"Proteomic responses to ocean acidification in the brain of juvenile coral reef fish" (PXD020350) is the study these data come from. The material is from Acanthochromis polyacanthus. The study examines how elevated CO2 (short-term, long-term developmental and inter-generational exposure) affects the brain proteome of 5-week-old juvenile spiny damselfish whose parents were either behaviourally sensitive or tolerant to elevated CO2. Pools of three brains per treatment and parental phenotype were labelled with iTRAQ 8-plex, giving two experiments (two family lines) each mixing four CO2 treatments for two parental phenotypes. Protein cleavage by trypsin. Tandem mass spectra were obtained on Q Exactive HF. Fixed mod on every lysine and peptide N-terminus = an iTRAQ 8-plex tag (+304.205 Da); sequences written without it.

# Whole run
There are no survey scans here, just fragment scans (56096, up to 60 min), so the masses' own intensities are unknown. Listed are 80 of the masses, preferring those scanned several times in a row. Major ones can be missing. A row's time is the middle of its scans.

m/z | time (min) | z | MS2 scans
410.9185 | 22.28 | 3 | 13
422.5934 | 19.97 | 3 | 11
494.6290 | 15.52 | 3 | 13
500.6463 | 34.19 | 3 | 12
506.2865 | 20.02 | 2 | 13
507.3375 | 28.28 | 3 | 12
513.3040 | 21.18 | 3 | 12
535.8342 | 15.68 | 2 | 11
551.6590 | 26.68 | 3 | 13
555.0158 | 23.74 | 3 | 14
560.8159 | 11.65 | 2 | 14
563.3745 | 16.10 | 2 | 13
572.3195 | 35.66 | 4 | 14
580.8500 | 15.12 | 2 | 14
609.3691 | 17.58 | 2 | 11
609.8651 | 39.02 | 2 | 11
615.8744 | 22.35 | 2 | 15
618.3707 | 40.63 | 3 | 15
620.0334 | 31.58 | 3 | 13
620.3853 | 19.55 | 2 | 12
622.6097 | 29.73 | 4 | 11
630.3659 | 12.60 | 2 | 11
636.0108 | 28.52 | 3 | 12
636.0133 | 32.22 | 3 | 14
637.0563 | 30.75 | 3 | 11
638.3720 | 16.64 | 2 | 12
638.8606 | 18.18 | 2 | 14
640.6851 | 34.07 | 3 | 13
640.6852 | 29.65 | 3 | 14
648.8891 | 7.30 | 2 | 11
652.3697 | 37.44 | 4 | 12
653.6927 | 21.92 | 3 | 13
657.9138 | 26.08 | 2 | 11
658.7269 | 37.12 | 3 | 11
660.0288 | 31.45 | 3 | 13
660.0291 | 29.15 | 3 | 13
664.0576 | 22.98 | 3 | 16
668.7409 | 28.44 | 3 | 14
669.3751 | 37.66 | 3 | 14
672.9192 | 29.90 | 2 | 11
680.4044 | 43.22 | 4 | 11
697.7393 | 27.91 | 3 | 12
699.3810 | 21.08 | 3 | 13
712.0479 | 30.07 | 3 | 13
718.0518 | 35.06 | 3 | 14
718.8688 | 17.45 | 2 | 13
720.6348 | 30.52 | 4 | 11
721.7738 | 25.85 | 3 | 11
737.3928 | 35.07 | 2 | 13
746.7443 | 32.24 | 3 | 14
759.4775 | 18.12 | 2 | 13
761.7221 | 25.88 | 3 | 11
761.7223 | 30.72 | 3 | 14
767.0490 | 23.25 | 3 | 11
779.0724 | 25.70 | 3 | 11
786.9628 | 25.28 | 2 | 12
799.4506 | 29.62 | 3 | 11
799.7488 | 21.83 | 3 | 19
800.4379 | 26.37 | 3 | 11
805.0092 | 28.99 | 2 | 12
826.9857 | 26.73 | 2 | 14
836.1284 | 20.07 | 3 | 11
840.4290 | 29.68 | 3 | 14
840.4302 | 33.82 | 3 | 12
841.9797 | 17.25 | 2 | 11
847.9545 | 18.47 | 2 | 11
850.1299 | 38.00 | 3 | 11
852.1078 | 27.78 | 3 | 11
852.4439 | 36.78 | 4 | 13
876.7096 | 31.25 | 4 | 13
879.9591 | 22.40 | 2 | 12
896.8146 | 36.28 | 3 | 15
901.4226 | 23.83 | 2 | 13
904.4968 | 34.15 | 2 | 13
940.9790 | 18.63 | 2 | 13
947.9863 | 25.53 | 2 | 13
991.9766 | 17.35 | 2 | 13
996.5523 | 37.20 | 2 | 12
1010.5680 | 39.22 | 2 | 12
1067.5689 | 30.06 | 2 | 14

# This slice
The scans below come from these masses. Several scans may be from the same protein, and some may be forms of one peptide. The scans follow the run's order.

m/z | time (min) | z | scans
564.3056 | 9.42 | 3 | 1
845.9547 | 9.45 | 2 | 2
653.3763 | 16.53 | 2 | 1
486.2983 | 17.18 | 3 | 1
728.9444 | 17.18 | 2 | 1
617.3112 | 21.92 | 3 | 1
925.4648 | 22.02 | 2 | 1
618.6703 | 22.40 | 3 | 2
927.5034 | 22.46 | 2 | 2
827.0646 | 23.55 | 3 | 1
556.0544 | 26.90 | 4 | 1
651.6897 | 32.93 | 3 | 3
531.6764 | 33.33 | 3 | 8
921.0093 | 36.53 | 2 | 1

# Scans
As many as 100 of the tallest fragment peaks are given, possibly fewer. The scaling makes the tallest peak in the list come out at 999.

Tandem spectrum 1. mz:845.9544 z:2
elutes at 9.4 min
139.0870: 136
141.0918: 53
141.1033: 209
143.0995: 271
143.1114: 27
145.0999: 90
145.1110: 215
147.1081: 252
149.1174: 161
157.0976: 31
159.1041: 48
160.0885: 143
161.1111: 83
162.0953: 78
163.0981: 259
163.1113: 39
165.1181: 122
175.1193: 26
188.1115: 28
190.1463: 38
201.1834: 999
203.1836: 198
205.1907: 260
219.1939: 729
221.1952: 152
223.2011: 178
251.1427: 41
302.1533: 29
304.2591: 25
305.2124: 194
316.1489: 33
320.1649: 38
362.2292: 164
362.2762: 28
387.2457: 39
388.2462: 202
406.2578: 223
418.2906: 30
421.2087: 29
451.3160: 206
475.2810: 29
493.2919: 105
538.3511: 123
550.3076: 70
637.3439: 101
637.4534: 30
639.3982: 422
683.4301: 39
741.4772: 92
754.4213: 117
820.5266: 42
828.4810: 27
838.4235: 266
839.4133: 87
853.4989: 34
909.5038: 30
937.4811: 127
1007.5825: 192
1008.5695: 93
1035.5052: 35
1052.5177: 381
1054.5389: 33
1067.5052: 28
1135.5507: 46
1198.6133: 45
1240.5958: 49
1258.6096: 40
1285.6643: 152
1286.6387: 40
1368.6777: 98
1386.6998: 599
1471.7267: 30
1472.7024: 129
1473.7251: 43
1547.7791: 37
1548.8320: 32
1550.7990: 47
Matches: {"TSGSSNVDTSK": 0.99}
From: Non-selective voltage-gated ion channel VDAC2 (A0A3Q1FK42)
Assignments:
639.40,y3
1052.52,b8
838.42,b6
406.26,b1
451.32,y1
305.21,whole tag
1285.66,y10
937.48,b7
538.35,y2
754.42,y4
493.29,b2
637.34,b4
550.31,b3
1240.60,b10
1135.55,b9-H2O
1198.61,y9
1035.51,b8-NH3
853.50,y5
316.15,int(VDT)
475.28,b2-H2O

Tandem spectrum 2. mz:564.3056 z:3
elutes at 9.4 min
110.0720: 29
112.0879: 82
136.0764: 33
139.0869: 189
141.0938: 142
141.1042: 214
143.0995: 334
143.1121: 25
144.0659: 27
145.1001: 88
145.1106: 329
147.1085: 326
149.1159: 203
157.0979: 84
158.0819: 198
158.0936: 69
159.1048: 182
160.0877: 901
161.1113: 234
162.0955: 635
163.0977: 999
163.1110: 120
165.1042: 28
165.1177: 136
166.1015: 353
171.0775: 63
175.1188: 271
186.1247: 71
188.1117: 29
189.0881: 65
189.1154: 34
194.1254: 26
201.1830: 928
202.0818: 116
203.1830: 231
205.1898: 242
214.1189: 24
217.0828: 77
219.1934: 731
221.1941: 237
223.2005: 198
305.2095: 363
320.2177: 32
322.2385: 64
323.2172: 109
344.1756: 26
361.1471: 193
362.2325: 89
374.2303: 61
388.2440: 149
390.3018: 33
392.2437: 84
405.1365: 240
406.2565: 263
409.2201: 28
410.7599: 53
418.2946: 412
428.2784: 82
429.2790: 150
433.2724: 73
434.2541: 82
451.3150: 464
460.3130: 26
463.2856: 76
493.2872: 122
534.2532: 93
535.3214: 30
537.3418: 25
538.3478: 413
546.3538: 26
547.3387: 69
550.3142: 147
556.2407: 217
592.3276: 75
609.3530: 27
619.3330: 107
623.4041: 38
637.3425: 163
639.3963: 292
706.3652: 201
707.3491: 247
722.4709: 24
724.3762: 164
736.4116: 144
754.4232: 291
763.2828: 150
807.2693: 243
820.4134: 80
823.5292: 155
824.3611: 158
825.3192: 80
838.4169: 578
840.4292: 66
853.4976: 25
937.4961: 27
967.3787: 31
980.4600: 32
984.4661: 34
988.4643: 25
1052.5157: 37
The same neutral mass as scan 1, at another charge and at about the same time. Recurring here: scan 1's b6, b7, b8, y1, y2, y3, y4 and y5.
Matches: {"TSGSSNVDTSK": 0.99}
From: Non-selective voltage-gated ion channel VDAC2 (A0A3Q1FK42)
Assignments:
838.42,b6
451.32,y1
538.35,y2
305.21,whole tag
639.40,y3
754.42,y4
406.26,b1
706.37,b5-H2O
724.38,b5
637.34,b4
550.31,b3
736.41,y4-H2O
493.29,b2
619.33,b4-H2O
820.41,b6-H2O
1052.52,b8
937.50,b7
609.35,a4
853.50,y5

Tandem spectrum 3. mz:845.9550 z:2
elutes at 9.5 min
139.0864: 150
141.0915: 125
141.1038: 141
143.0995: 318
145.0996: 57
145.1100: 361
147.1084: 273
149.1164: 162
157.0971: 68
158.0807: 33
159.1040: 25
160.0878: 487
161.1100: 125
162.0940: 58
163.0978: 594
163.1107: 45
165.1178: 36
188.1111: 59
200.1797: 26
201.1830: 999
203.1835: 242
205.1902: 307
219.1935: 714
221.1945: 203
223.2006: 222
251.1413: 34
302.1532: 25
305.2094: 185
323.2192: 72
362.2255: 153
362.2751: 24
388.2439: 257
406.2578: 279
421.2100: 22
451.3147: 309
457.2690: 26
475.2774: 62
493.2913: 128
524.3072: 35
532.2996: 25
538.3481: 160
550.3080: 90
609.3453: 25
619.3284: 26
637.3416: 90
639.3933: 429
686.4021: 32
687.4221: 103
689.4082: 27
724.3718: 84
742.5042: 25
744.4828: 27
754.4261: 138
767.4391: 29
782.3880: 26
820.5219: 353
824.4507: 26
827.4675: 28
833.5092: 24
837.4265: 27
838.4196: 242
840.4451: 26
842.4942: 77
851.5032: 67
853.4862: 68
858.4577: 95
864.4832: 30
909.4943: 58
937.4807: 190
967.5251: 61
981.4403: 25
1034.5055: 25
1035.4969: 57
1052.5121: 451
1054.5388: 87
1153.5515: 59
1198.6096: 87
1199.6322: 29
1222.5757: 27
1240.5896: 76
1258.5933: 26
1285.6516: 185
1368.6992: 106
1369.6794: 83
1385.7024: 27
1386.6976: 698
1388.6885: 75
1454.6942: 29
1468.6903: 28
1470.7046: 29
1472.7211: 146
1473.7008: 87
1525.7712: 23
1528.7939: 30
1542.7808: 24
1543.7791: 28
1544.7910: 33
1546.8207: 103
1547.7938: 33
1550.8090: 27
The same neutral mass as scan 2, in a different charge state and at about the same time. Shared peaks include scan 2's b6, b7, b8, y1, y2, y3, y4 and y5.
Matches: {"TSGSSNVDTSK": 0.99}
From: Non-selective voltage-gated ion channel VDAC2 (A0A3Q1FK42)
Assignments:
1052.51,b8
639.39,y3
451.31,y1
406.26,b1
838.42,b6
937.48,b7
1285.65,y10
305.21,whole tag
538.35,y2
754.43,y4
493.29,b2
550.31,b3
637.34,b4
1198.61,y9
724.37,b5
1240.59,b10
853.49,y5
475.28,b2-H2O
967.53,y6
1153.55,b9
909.49,a7
1035.50,b8-NH3
837.43,precursor-NH3++
1222.58,b10-H2O
619.33,b4-H2O
1034.51,b8-H2O
609.35,a4
532.30,b3-H2O

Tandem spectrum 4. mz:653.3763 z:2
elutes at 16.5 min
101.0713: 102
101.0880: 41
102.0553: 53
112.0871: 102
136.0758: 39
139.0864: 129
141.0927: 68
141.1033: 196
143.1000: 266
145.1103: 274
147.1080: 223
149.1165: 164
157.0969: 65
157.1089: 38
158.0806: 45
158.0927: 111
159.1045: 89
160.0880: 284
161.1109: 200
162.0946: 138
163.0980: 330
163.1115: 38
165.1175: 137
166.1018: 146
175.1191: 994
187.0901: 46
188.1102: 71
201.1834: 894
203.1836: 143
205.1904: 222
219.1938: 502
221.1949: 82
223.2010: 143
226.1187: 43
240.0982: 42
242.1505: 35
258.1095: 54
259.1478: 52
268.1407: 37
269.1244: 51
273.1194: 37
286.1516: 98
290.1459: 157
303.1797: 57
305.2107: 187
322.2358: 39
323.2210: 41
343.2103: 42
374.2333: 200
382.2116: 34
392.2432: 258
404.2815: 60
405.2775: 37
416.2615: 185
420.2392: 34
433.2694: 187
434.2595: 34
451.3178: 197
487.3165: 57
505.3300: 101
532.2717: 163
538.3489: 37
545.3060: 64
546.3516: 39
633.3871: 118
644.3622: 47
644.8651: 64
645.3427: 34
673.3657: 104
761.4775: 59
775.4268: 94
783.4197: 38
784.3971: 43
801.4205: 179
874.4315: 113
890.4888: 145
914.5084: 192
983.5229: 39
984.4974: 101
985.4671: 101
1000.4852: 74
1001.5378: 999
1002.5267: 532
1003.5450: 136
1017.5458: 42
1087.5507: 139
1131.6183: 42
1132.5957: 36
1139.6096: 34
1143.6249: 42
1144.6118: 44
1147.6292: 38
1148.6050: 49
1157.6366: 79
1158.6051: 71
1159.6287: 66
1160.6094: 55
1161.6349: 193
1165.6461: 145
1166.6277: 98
Matches: {"SIQQELQR": 0.99}
From: Acyl-coenzyme A oxidase (A0A3Q1FGU7)
Assignments:
175.12,y1
392.24,b1
914.51,y7
305.21,whole tag
416.26,y3
801.42,y6
890.49,b5
633.39,b3
158.09,y1-NH3
673.37,y5
101.07,imm Q
112.09,imm R-NH3
505.33,b2
286.15,y2-NH3
644.87,precursor-NH3++
545.31,y4
487.32,b2-H2O
303.18,y2
102.06,imm E
644.36,precursor-H2O++
784.40,y6-NH3
1131.62,b7
783.42,y6-H2O
157.11,y1-H2O
Another precursor seems to contribute: QLNDIEDR (2+), giving y2 290.15, y4 532.27, b2 546.35, b4 775.43, y7 874.43, b6 1017.55

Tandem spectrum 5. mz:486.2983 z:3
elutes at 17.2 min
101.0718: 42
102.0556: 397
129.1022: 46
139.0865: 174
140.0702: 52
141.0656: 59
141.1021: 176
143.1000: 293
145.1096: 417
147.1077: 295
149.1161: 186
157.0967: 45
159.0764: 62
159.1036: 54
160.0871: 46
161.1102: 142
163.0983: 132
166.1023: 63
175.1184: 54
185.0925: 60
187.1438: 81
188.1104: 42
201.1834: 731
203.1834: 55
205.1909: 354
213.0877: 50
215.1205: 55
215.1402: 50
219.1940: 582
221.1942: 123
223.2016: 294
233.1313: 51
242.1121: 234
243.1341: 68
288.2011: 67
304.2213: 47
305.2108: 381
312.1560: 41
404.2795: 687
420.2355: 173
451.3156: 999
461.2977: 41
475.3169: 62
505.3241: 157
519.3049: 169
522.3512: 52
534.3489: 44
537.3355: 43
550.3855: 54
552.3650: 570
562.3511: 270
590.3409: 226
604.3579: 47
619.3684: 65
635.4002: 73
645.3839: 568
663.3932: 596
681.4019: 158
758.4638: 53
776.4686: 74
Matches: {"VTGTLETK": 0.99}
From: Non-selective voltage-gated ion channel VDAC2 (A0A3Q1FK42)
Assignments:
451.32,y1
404.28,b1
663.39,b4
552.37,y2
645.38,b4-H2O
102.06,imm E
305.21,whole tag
562.35,b3
681.40,y3
505.32,b2
776.47,b5
635.40,a4
758.46,b5-H2O
534.35,a3

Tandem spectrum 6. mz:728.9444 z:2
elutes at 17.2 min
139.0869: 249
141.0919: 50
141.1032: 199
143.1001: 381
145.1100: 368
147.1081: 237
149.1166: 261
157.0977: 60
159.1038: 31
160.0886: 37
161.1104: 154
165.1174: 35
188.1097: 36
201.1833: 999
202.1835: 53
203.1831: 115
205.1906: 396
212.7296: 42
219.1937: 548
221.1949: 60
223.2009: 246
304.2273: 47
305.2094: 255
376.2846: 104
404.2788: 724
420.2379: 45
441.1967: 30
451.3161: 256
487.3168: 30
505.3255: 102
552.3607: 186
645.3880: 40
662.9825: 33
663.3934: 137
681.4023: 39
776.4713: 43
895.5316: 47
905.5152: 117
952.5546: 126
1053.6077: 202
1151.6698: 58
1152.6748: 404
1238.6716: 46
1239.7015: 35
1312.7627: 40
Same neutral mass as scan 5, in a different charge state and at about the same time. Recurring here: scan 5's b1, b2, b4, b5, y1, y2 and y3.
Matches: {"VTGTLETK": 0.99}
From: Non-selective voltage-gated ion channel VDAC2 (A0A3Q1FK42)
Assignments:
404.28,b1
451.32,y1
305.21,whole tag
1053.61,y7
552.36,y2
663.39,b4
952.55,y6
905.52,b6
376.28,a1
505.33,b2
895.53,y5
776.47,b5
645.39,b4-H2O
681.40,y3
487.32,b2-H2O

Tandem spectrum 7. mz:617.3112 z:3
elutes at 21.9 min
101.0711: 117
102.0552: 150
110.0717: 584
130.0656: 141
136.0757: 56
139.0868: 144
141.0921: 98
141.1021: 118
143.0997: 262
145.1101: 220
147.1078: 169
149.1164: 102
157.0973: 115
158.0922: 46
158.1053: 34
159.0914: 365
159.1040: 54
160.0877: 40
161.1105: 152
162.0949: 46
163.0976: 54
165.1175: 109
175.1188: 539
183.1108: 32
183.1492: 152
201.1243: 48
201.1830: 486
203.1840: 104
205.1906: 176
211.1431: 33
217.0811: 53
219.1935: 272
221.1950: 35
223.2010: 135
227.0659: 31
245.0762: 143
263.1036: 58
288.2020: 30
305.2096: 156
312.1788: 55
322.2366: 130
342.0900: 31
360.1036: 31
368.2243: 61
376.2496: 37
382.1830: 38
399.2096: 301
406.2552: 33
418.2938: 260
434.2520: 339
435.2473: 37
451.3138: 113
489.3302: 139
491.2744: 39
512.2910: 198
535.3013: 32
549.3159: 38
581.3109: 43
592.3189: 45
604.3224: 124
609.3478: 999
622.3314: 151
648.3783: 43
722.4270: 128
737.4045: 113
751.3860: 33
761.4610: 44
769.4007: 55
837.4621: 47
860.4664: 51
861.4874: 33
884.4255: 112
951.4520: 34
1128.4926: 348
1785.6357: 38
Matches: {"ETSFDEDIPLSHR": 0.99}
From: G protein-coupled receptor, class C, group 5, member Ba (A0A3Q1GNR4)
Assignments:
609.35,y5
110.07,imm H
175.12,y1
1128.49,b7
434.25,b1
399.21,y3
512.29,y4
305.21,whole tag
183.15,int(IP-CO)
622.33,b3
102.06,imm E
245.08,int(DE)
722.43,y6
604.32,b3-H2O
884.43,b5
263.10,int(FD)
769.40,b4
312.18,y2
217.08,int(DE-CO)
201.12,int(LS)
837.46,y7
158.09,y1-NH3
592.32,y5-NH3
382.18,y3-NH3
211.14,int(IP)
406.26,a1
751.39,b4-H2O
183.11,int(LS-H2O)
535.30,b2
360.10,int(DED)
342.09,int(DED-H2O)
227.07,int(DE-H2O)

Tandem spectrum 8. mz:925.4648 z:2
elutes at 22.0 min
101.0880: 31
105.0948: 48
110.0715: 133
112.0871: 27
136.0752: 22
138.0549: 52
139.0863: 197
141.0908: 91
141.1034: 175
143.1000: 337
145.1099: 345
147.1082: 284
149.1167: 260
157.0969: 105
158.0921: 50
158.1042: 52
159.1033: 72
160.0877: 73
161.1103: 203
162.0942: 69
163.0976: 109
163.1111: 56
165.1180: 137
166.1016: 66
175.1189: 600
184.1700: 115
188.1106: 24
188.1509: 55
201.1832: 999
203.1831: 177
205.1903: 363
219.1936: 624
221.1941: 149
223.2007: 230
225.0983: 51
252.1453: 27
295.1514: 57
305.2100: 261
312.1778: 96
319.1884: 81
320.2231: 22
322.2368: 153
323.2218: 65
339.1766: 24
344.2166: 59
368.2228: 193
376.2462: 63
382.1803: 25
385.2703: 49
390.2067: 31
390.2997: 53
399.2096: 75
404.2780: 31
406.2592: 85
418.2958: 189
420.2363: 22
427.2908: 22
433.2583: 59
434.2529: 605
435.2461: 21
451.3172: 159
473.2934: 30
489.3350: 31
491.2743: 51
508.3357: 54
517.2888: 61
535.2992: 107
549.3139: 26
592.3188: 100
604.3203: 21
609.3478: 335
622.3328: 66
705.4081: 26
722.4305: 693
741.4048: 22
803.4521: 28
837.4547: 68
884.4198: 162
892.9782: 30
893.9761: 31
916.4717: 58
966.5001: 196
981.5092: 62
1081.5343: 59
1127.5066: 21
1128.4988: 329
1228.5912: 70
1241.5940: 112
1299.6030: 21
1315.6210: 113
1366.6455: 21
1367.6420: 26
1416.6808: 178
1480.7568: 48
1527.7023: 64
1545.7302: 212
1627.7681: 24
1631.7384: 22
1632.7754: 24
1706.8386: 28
The same neutral mass as scan 7, at another charge and at about the same time. The peaks in common include scan 7's b5, b7, y1, y2, y3, y5, y6 and y7.
Matches: {"ETSFDEDIPLSHR": 0.99}
From: G protein-coupled receptor, class C, group 5, member Ba (A0A3Q1GNR4)
Assignments:
722.43,y6
434.25,b1
175.12,y1
609.35,y5
1128.50,b7
305.21,whole tag
966.50,y8
1416.68,y12
884.42,b5
110.07,imm H
1315.62,y11
1241.59,b8
535.30,b2
592.32,y5-NH3
312.18,y2
406.26,a1
399.21,y3
1228.59,y10
837.45,y7
622.33,b3
517.29,b2-H2O
1081.53,y9
916.47,precursor-H2O++
295.15,y2-NH3
158.09,y1-NH3
112.09,imm R-NH3
705.41,y6-NH3
382.18,y3-NH3
604.32,b3-H2O

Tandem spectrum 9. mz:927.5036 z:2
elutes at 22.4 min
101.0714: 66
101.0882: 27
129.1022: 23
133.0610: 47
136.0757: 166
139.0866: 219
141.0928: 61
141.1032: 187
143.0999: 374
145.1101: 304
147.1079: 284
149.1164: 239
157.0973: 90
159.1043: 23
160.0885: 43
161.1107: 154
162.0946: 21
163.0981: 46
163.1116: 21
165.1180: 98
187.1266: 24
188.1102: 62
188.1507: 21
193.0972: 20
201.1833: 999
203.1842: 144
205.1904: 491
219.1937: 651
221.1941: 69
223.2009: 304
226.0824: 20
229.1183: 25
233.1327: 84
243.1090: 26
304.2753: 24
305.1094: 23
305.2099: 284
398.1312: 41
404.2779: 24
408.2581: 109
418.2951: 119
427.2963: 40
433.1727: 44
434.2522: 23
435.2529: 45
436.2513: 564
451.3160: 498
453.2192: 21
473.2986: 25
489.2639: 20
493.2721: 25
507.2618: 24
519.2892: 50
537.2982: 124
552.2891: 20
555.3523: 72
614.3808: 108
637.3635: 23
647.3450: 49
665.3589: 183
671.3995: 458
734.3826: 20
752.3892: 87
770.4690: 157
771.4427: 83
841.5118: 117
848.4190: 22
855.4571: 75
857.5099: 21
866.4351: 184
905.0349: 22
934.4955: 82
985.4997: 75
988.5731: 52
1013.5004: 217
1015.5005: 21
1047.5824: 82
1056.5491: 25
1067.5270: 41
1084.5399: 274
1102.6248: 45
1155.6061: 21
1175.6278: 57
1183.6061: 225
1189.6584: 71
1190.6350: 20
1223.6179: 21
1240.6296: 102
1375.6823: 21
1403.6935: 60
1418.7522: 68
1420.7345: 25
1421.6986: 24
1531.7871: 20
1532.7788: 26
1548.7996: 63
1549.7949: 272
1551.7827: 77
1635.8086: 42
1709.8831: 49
Matches: {"MTQSNFAVGYK": 0.99}
From: Non-selective voltage-gated ion channel VDAC2 (A0A3Q1FK42)
Assignments:
436.25,b1
451.32,y1
671.40,y3
305.21,whole tag
1084.54,b7
1183.61,b8
1013.50,b6
866.44,b5
665.36,b3
136.08,imm Y
770.47,y4
537.30,b2
841.51,y5
408.26,a1
614.38,y2
1240.63,b9
752.39,b4
985.50,a6
1189.66,y8
1418.75,y10
101.07,imm Q
1403.69,b10
988.57,y6
519.29,b2-H2O
647.35,b3-H2O
1102.62,y7
1056.55,a7
637.36,a3
848.42,b5-H2O
1155.61,a8
1223.62,b9-NH3
734.38,b4-H2O

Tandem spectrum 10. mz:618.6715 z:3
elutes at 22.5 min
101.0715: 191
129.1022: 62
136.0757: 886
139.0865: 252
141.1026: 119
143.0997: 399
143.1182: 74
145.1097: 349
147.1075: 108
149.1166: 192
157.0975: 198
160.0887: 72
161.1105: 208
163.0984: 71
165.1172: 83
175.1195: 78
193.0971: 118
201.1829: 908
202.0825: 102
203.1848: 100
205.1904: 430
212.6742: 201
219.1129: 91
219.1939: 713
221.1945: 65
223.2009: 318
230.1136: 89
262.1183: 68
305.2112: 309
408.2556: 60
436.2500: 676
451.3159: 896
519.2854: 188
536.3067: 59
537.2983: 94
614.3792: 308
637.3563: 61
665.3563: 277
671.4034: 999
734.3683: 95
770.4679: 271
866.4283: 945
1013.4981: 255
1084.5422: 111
The same neutral mass as scan 9, at another charge and at about the same time. The peaks in common include scan 9's b3, b5, b6, b7, y1, y2, y3 and y4.
Matches: {"MTQSNFAVGYK": 0.99}
From: Non-selective voltage-gated ion channel VDAC2 (A0A3Q1FK42)
Assignments:
671.40,y3
866.43,b5
451.32,y1
136.08,imm Y
436.25,b1
305.21,whole tag
614.38,y2
665.36,b3
770.47,y4
1013.50,b6
157.10,int(VG)
101.07,imm Q
519.29,b2-H2O
1084.54,b7
202.08,int(SN)
537.30,b2
219.11,int(FA)
230.11,int(TQ)
262.12,int(NF)
129.10,int(VG-CO)
637.36,a3
408.26,a1

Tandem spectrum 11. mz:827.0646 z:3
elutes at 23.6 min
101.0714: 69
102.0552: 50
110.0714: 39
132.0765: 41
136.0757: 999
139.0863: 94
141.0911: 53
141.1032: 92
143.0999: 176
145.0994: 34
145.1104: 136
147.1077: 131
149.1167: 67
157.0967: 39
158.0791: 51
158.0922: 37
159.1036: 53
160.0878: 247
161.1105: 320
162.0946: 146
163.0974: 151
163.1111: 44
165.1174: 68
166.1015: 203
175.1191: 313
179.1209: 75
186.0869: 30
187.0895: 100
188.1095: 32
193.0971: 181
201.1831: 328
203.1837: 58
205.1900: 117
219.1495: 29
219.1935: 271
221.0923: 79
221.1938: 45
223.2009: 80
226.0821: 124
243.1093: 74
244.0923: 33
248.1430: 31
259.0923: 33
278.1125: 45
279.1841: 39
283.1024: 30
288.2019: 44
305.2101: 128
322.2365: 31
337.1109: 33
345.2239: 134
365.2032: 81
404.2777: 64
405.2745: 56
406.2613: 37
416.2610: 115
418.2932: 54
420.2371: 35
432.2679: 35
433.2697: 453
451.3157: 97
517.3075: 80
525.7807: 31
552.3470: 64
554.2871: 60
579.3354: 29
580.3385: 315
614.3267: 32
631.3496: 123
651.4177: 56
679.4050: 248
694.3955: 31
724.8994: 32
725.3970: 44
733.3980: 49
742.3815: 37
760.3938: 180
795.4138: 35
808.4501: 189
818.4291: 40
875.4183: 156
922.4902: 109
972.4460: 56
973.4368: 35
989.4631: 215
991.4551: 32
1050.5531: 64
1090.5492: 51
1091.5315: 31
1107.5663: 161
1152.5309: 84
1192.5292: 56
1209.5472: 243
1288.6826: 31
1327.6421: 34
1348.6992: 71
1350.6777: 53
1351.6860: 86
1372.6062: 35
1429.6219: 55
Matches: {"QFVENQGYGYNDENTAGLR": 0.99}
From: G protein-coupled receptor, class C, group 5, member Ba (A0A3Q1GNR4)
Assignments:
136.08,imm Y
433.27,b1
580.34,b2
175.12,y1
679.41,b3
1209.55,y11
989.46,y9
808.45,b4
193.10,int(GY-CO)
760.39,y7
1107.57,b7
875.42,y8
345.22,y3
305.21,whole tag
226.08,int(EN-H2O)
631.35,y6
416.26,y4
922.49,b5
1152.53,y10
517.31,y5
221.09,int(GY)
243.11,int(NQ)
101.07,imm Q
552.35,a2
1050.55,b6
405.27,a1
651.42,a3
972.45,y9-NH3
1192.53,y11-NH3
1429.62,y13
1090.55,b7-NH3
102.06,imm E
278.11,int(YN)
288.20,y2
742.38,y7-H2O
158.09,y1-NH3
1372.61,y12
1327.64,b9
244.09,int(EN)
614.33,y6-NH3
186.09,int(QG)

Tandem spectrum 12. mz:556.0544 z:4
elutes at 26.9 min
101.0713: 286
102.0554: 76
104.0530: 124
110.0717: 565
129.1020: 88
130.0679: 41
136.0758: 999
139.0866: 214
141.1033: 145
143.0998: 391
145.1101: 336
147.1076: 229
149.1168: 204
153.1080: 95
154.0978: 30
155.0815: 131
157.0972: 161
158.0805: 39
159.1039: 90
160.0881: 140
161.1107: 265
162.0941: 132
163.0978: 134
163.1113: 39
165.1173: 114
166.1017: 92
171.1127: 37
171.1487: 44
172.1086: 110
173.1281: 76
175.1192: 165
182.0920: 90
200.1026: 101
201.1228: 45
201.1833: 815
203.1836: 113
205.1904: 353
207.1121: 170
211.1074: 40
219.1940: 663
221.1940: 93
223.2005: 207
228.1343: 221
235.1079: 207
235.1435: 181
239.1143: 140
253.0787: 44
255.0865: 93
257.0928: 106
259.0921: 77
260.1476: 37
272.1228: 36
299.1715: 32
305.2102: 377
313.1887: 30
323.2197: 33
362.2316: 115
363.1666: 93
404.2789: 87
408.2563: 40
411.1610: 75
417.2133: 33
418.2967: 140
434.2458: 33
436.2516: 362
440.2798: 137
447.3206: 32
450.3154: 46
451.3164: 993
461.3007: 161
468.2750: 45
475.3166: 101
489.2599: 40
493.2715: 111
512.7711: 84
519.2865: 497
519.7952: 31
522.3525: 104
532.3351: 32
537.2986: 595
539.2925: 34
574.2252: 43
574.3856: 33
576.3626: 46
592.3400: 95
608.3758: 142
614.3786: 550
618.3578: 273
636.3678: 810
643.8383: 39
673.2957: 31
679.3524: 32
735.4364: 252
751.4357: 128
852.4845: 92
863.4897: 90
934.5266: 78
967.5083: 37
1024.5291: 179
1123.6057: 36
Matches: unknown
Seems to contain ions of: MTVVQAYVGDTHYK (4+), giving y1 451.32, b2 537.30, y2 614.38, b3 636.37, b4 735.44, y3 751.44, y4 852.48, y5 967.51, y7 1123.61

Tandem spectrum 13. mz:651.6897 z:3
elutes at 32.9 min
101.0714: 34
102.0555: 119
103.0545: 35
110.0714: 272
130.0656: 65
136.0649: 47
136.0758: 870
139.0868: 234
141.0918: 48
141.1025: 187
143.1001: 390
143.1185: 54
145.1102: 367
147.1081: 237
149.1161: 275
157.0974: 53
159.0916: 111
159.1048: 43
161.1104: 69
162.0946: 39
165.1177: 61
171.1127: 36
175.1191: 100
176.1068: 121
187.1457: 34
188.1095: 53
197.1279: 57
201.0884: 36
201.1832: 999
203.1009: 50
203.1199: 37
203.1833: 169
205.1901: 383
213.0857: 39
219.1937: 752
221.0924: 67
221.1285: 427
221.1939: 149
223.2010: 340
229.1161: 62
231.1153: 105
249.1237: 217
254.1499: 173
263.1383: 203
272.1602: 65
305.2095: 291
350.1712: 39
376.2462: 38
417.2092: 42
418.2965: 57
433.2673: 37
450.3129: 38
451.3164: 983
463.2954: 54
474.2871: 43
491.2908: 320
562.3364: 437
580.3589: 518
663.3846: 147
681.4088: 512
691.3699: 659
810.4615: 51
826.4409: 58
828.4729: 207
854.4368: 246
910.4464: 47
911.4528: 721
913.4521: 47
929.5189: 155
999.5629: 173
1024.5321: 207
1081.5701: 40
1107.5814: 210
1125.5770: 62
Matches: {"WAEYGLTFTEK": 0.99}
From: Non-selective voltage-gated ion channel VDAC2 (A0A3Q1FK42)
Assignments:
451.32,y1
136.08,imm Y
911.45,b5
691.37,b3
580.36,y2
681.41,y3
221.13,int(TF-CO)
491.29,b1
305.21,whole tag
854.44,b4
249.12,int(TF)
1107.58,b7-H2O
828.47,y4
1024.53,b6
254.15,int(GLT-H2O)
929.52,y5
102.06,imm E
159.09,imm W
221.09,int(YG)
272.16,int(GLT)
1125.58,b7
826.44,a4
143.12,int(GL-CO)
463.30,a1
810.46,y4-H2O
350.17,int(TFT)
171.11,int(GL)
201.09,int(AE)

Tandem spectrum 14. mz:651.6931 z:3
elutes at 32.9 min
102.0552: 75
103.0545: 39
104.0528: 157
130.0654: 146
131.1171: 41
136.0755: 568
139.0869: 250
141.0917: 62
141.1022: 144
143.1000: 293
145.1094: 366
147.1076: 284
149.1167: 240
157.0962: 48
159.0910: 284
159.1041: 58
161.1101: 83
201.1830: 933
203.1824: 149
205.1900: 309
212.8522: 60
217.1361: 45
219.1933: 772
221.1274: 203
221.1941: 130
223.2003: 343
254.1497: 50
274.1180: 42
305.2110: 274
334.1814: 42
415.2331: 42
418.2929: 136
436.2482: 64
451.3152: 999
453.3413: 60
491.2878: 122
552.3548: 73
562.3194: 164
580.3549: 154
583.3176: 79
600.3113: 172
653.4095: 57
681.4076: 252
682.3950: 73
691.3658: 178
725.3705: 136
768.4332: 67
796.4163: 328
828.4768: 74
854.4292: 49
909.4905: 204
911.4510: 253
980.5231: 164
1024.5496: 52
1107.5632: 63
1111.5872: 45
The same precursor as scan 13 and at about the same time. Shared peaks include scan 13's b3, b4, b5, b6, y1, y2, y3 and y4.
Matches: {"WAEYGLTFTEK": 0.99}
From: Non-selective voltage-gated ion channel VDAC2 (A0A3Q1FK42)
Assignments:
451.32,y1
136.08,imm Y
159.09,imm W
305.21,whole tag
911.45,b5
681.41,y3
691.37,b3
562.32,b2
580.35,y2
491.29,b1
102.06,imm E
828.48,y4
1107.56,b7-H2O
1024.55,b6
854.43,b4

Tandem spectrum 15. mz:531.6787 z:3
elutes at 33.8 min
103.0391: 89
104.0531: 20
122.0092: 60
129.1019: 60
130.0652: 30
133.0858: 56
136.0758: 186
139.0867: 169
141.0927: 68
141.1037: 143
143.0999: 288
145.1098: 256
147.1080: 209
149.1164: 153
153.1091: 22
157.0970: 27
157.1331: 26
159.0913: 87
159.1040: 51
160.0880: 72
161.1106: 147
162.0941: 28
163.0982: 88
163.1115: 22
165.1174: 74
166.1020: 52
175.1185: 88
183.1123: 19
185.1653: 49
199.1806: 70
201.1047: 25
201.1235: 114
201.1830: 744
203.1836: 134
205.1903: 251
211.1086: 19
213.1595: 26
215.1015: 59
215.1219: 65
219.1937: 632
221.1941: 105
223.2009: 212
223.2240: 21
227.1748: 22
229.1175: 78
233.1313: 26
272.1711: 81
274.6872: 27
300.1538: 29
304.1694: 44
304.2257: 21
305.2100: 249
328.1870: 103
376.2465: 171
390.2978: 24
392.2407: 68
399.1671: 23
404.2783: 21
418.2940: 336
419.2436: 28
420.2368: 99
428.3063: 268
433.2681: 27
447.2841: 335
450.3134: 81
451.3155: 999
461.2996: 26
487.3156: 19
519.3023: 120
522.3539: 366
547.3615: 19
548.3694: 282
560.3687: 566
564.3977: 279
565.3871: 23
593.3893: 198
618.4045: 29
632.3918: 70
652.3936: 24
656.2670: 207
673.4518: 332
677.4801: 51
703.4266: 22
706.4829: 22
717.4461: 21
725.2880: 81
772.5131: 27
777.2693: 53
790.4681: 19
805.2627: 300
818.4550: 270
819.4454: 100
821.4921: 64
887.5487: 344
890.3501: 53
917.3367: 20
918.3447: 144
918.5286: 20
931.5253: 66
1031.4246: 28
Matches: {"AAILVDLAAK": 0.99}
From: Acyl-coenzyme A oxidase (A0A3Q1FGU7)
Assignments:
451.32,y1
560.37,b3
522.35,y2
887.55,b6
447.28,b2
673.45,b4
305.21,whole tag
593.39,y3
376.25,b1
328.19,int(LVD)
821.49,y5
300.15,int(DLA)
772.51,b5
706.48,y4

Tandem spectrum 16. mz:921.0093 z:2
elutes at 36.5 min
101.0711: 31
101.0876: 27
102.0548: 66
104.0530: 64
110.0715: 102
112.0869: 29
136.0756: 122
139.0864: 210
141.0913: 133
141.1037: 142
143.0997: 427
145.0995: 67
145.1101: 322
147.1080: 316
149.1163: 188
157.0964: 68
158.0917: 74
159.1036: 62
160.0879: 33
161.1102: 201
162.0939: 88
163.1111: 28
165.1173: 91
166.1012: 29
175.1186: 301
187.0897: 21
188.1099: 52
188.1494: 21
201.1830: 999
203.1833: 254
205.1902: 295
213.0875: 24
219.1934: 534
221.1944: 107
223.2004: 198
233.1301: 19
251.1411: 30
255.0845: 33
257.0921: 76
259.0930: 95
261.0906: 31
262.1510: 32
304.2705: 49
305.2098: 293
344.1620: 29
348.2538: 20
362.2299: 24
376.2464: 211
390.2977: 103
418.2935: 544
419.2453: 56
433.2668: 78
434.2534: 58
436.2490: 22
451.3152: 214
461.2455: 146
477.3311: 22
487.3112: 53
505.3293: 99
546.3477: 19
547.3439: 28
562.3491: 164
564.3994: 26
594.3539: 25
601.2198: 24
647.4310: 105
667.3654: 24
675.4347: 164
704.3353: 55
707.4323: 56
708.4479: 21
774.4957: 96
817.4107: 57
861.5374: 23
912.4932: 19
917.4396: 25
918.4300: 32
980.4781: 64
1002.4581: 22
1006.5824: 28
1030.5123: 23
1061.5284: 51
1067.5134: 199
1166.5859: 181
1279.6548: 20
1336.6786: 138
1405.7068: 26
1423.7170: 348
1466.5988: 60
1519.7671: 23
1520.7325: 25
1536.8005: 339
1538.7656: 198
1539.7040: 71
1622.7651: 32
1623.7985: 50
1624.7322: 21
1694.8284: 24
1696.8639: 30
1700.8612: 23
Matches: {"LSGIVSYLNEAQSR": 0.99}
From: Acyl-coenzyme A oxidase (A0A3Q1FGU7)
Assignments:
418.29,b1
1423.72,y13
175.12,y1
305.21,whole tag
1067.51,y9
1166.59,y10
675.43,b4
562.35,b3
461.25,y4
1336.68,y12
136.08,imm Y
390.30,a1
505.33,b2
774.50,b5
158.09,y1-NH3
102.05,imm E
980.48,y8
817.41,y7
704.34,y6
487.31,b2-H2O
262.15,y2
101.07,imm Q
112.09,imm R-NH3
1006.58,b7-H2O
1405.71,y13-H2O
861.54,b6
477.33,a2
1279.65,y11
912.49,precursor-NH3++

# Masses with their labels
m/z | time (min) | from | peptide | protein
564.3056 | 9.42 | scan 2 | TSGSSNVDTSK | Non-selective voltage-gated ion channel VDAC2 (A0A3Q1FK42)
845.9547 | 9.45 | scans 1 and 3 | TSGSSNVDTSK | Non-selective voltage-gated ion channel VDAC2 (A0A3Q1FK42)
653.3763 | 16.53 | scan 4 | SIQQELQR | Acyl-coenzyme A oxidase (A0A3Q1FGU7)
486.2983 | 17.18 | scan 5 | VTGTLETK | Non-selective voltage-gated ion channel VDAC2 (A0A3Q1FK42)
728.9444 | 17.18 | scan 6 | VTGTLETK | Non-selective voltage-gated ion channel VDAC2 (A0A3Q1FK42)
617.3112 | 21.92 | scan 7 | ETSFDEDIPLSHR | G protein-coupled receptor, class C, group 5, member Ba (A0A3Q1GNR4)
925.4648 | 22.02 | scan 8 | ETSFDEDIPLSHR | G protein-coupled receptor, class C, group 5, member Ba (A0A3Q1GNR4)
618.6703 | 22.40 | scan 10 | MTQSNFAVGYK | Non-selective voltage-gated ion channel VDAC2 (A0A3Q1FK42)
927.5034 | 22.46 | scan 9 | MTQSNFAVGYK | Non-selective voltage-gated ion channel VDAC2 (A0A3Q1FK42)
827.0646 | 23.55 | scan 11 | QFVENQGYGYNDENTAGLR | G protein-coupled receptor, class C, group 5, member Ba (A0A3Q1GNR4)
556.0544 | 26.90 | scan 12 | unknown | -
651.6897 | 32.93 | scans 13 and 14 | WAEYGLTFTEK | Non-selective voltage-gated ion channel VDAC2 (A0A3Q1FK42)
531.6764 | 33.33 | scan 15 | AAILVDLAAK | Acyl-coenzyme A oxidase (A0A3Q1FGU7)
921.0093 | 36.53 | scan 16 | LSGIVSYLNEAQSR | Acyl-coenzyme A oxidase (A0A3Q1FGU7)

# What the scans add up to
- Scans 1, 2, 3, 5, 6, 9, 10, 13 and 14: 4 peptides of Non-selective voltage-gated ion channel VDAC2 (A0A3Q1FK42). These scans cover residues 43-61, 64-74 and 164-174 of its 283 residues.
- Scans 4, 15 and 16: 3 peptides of Acyl-coenzyme A oxidase (A0A3Q1FGU7). These scans cover residues 448-461 and 491-508 of its 661 residues.
- Scans 7, 8 and 11: 2 peptides of G protein-coupled receptor, class C, group 5, member Ba (A0A3Q1GNR4). These scans cover residues 314-345 of its 397 residues.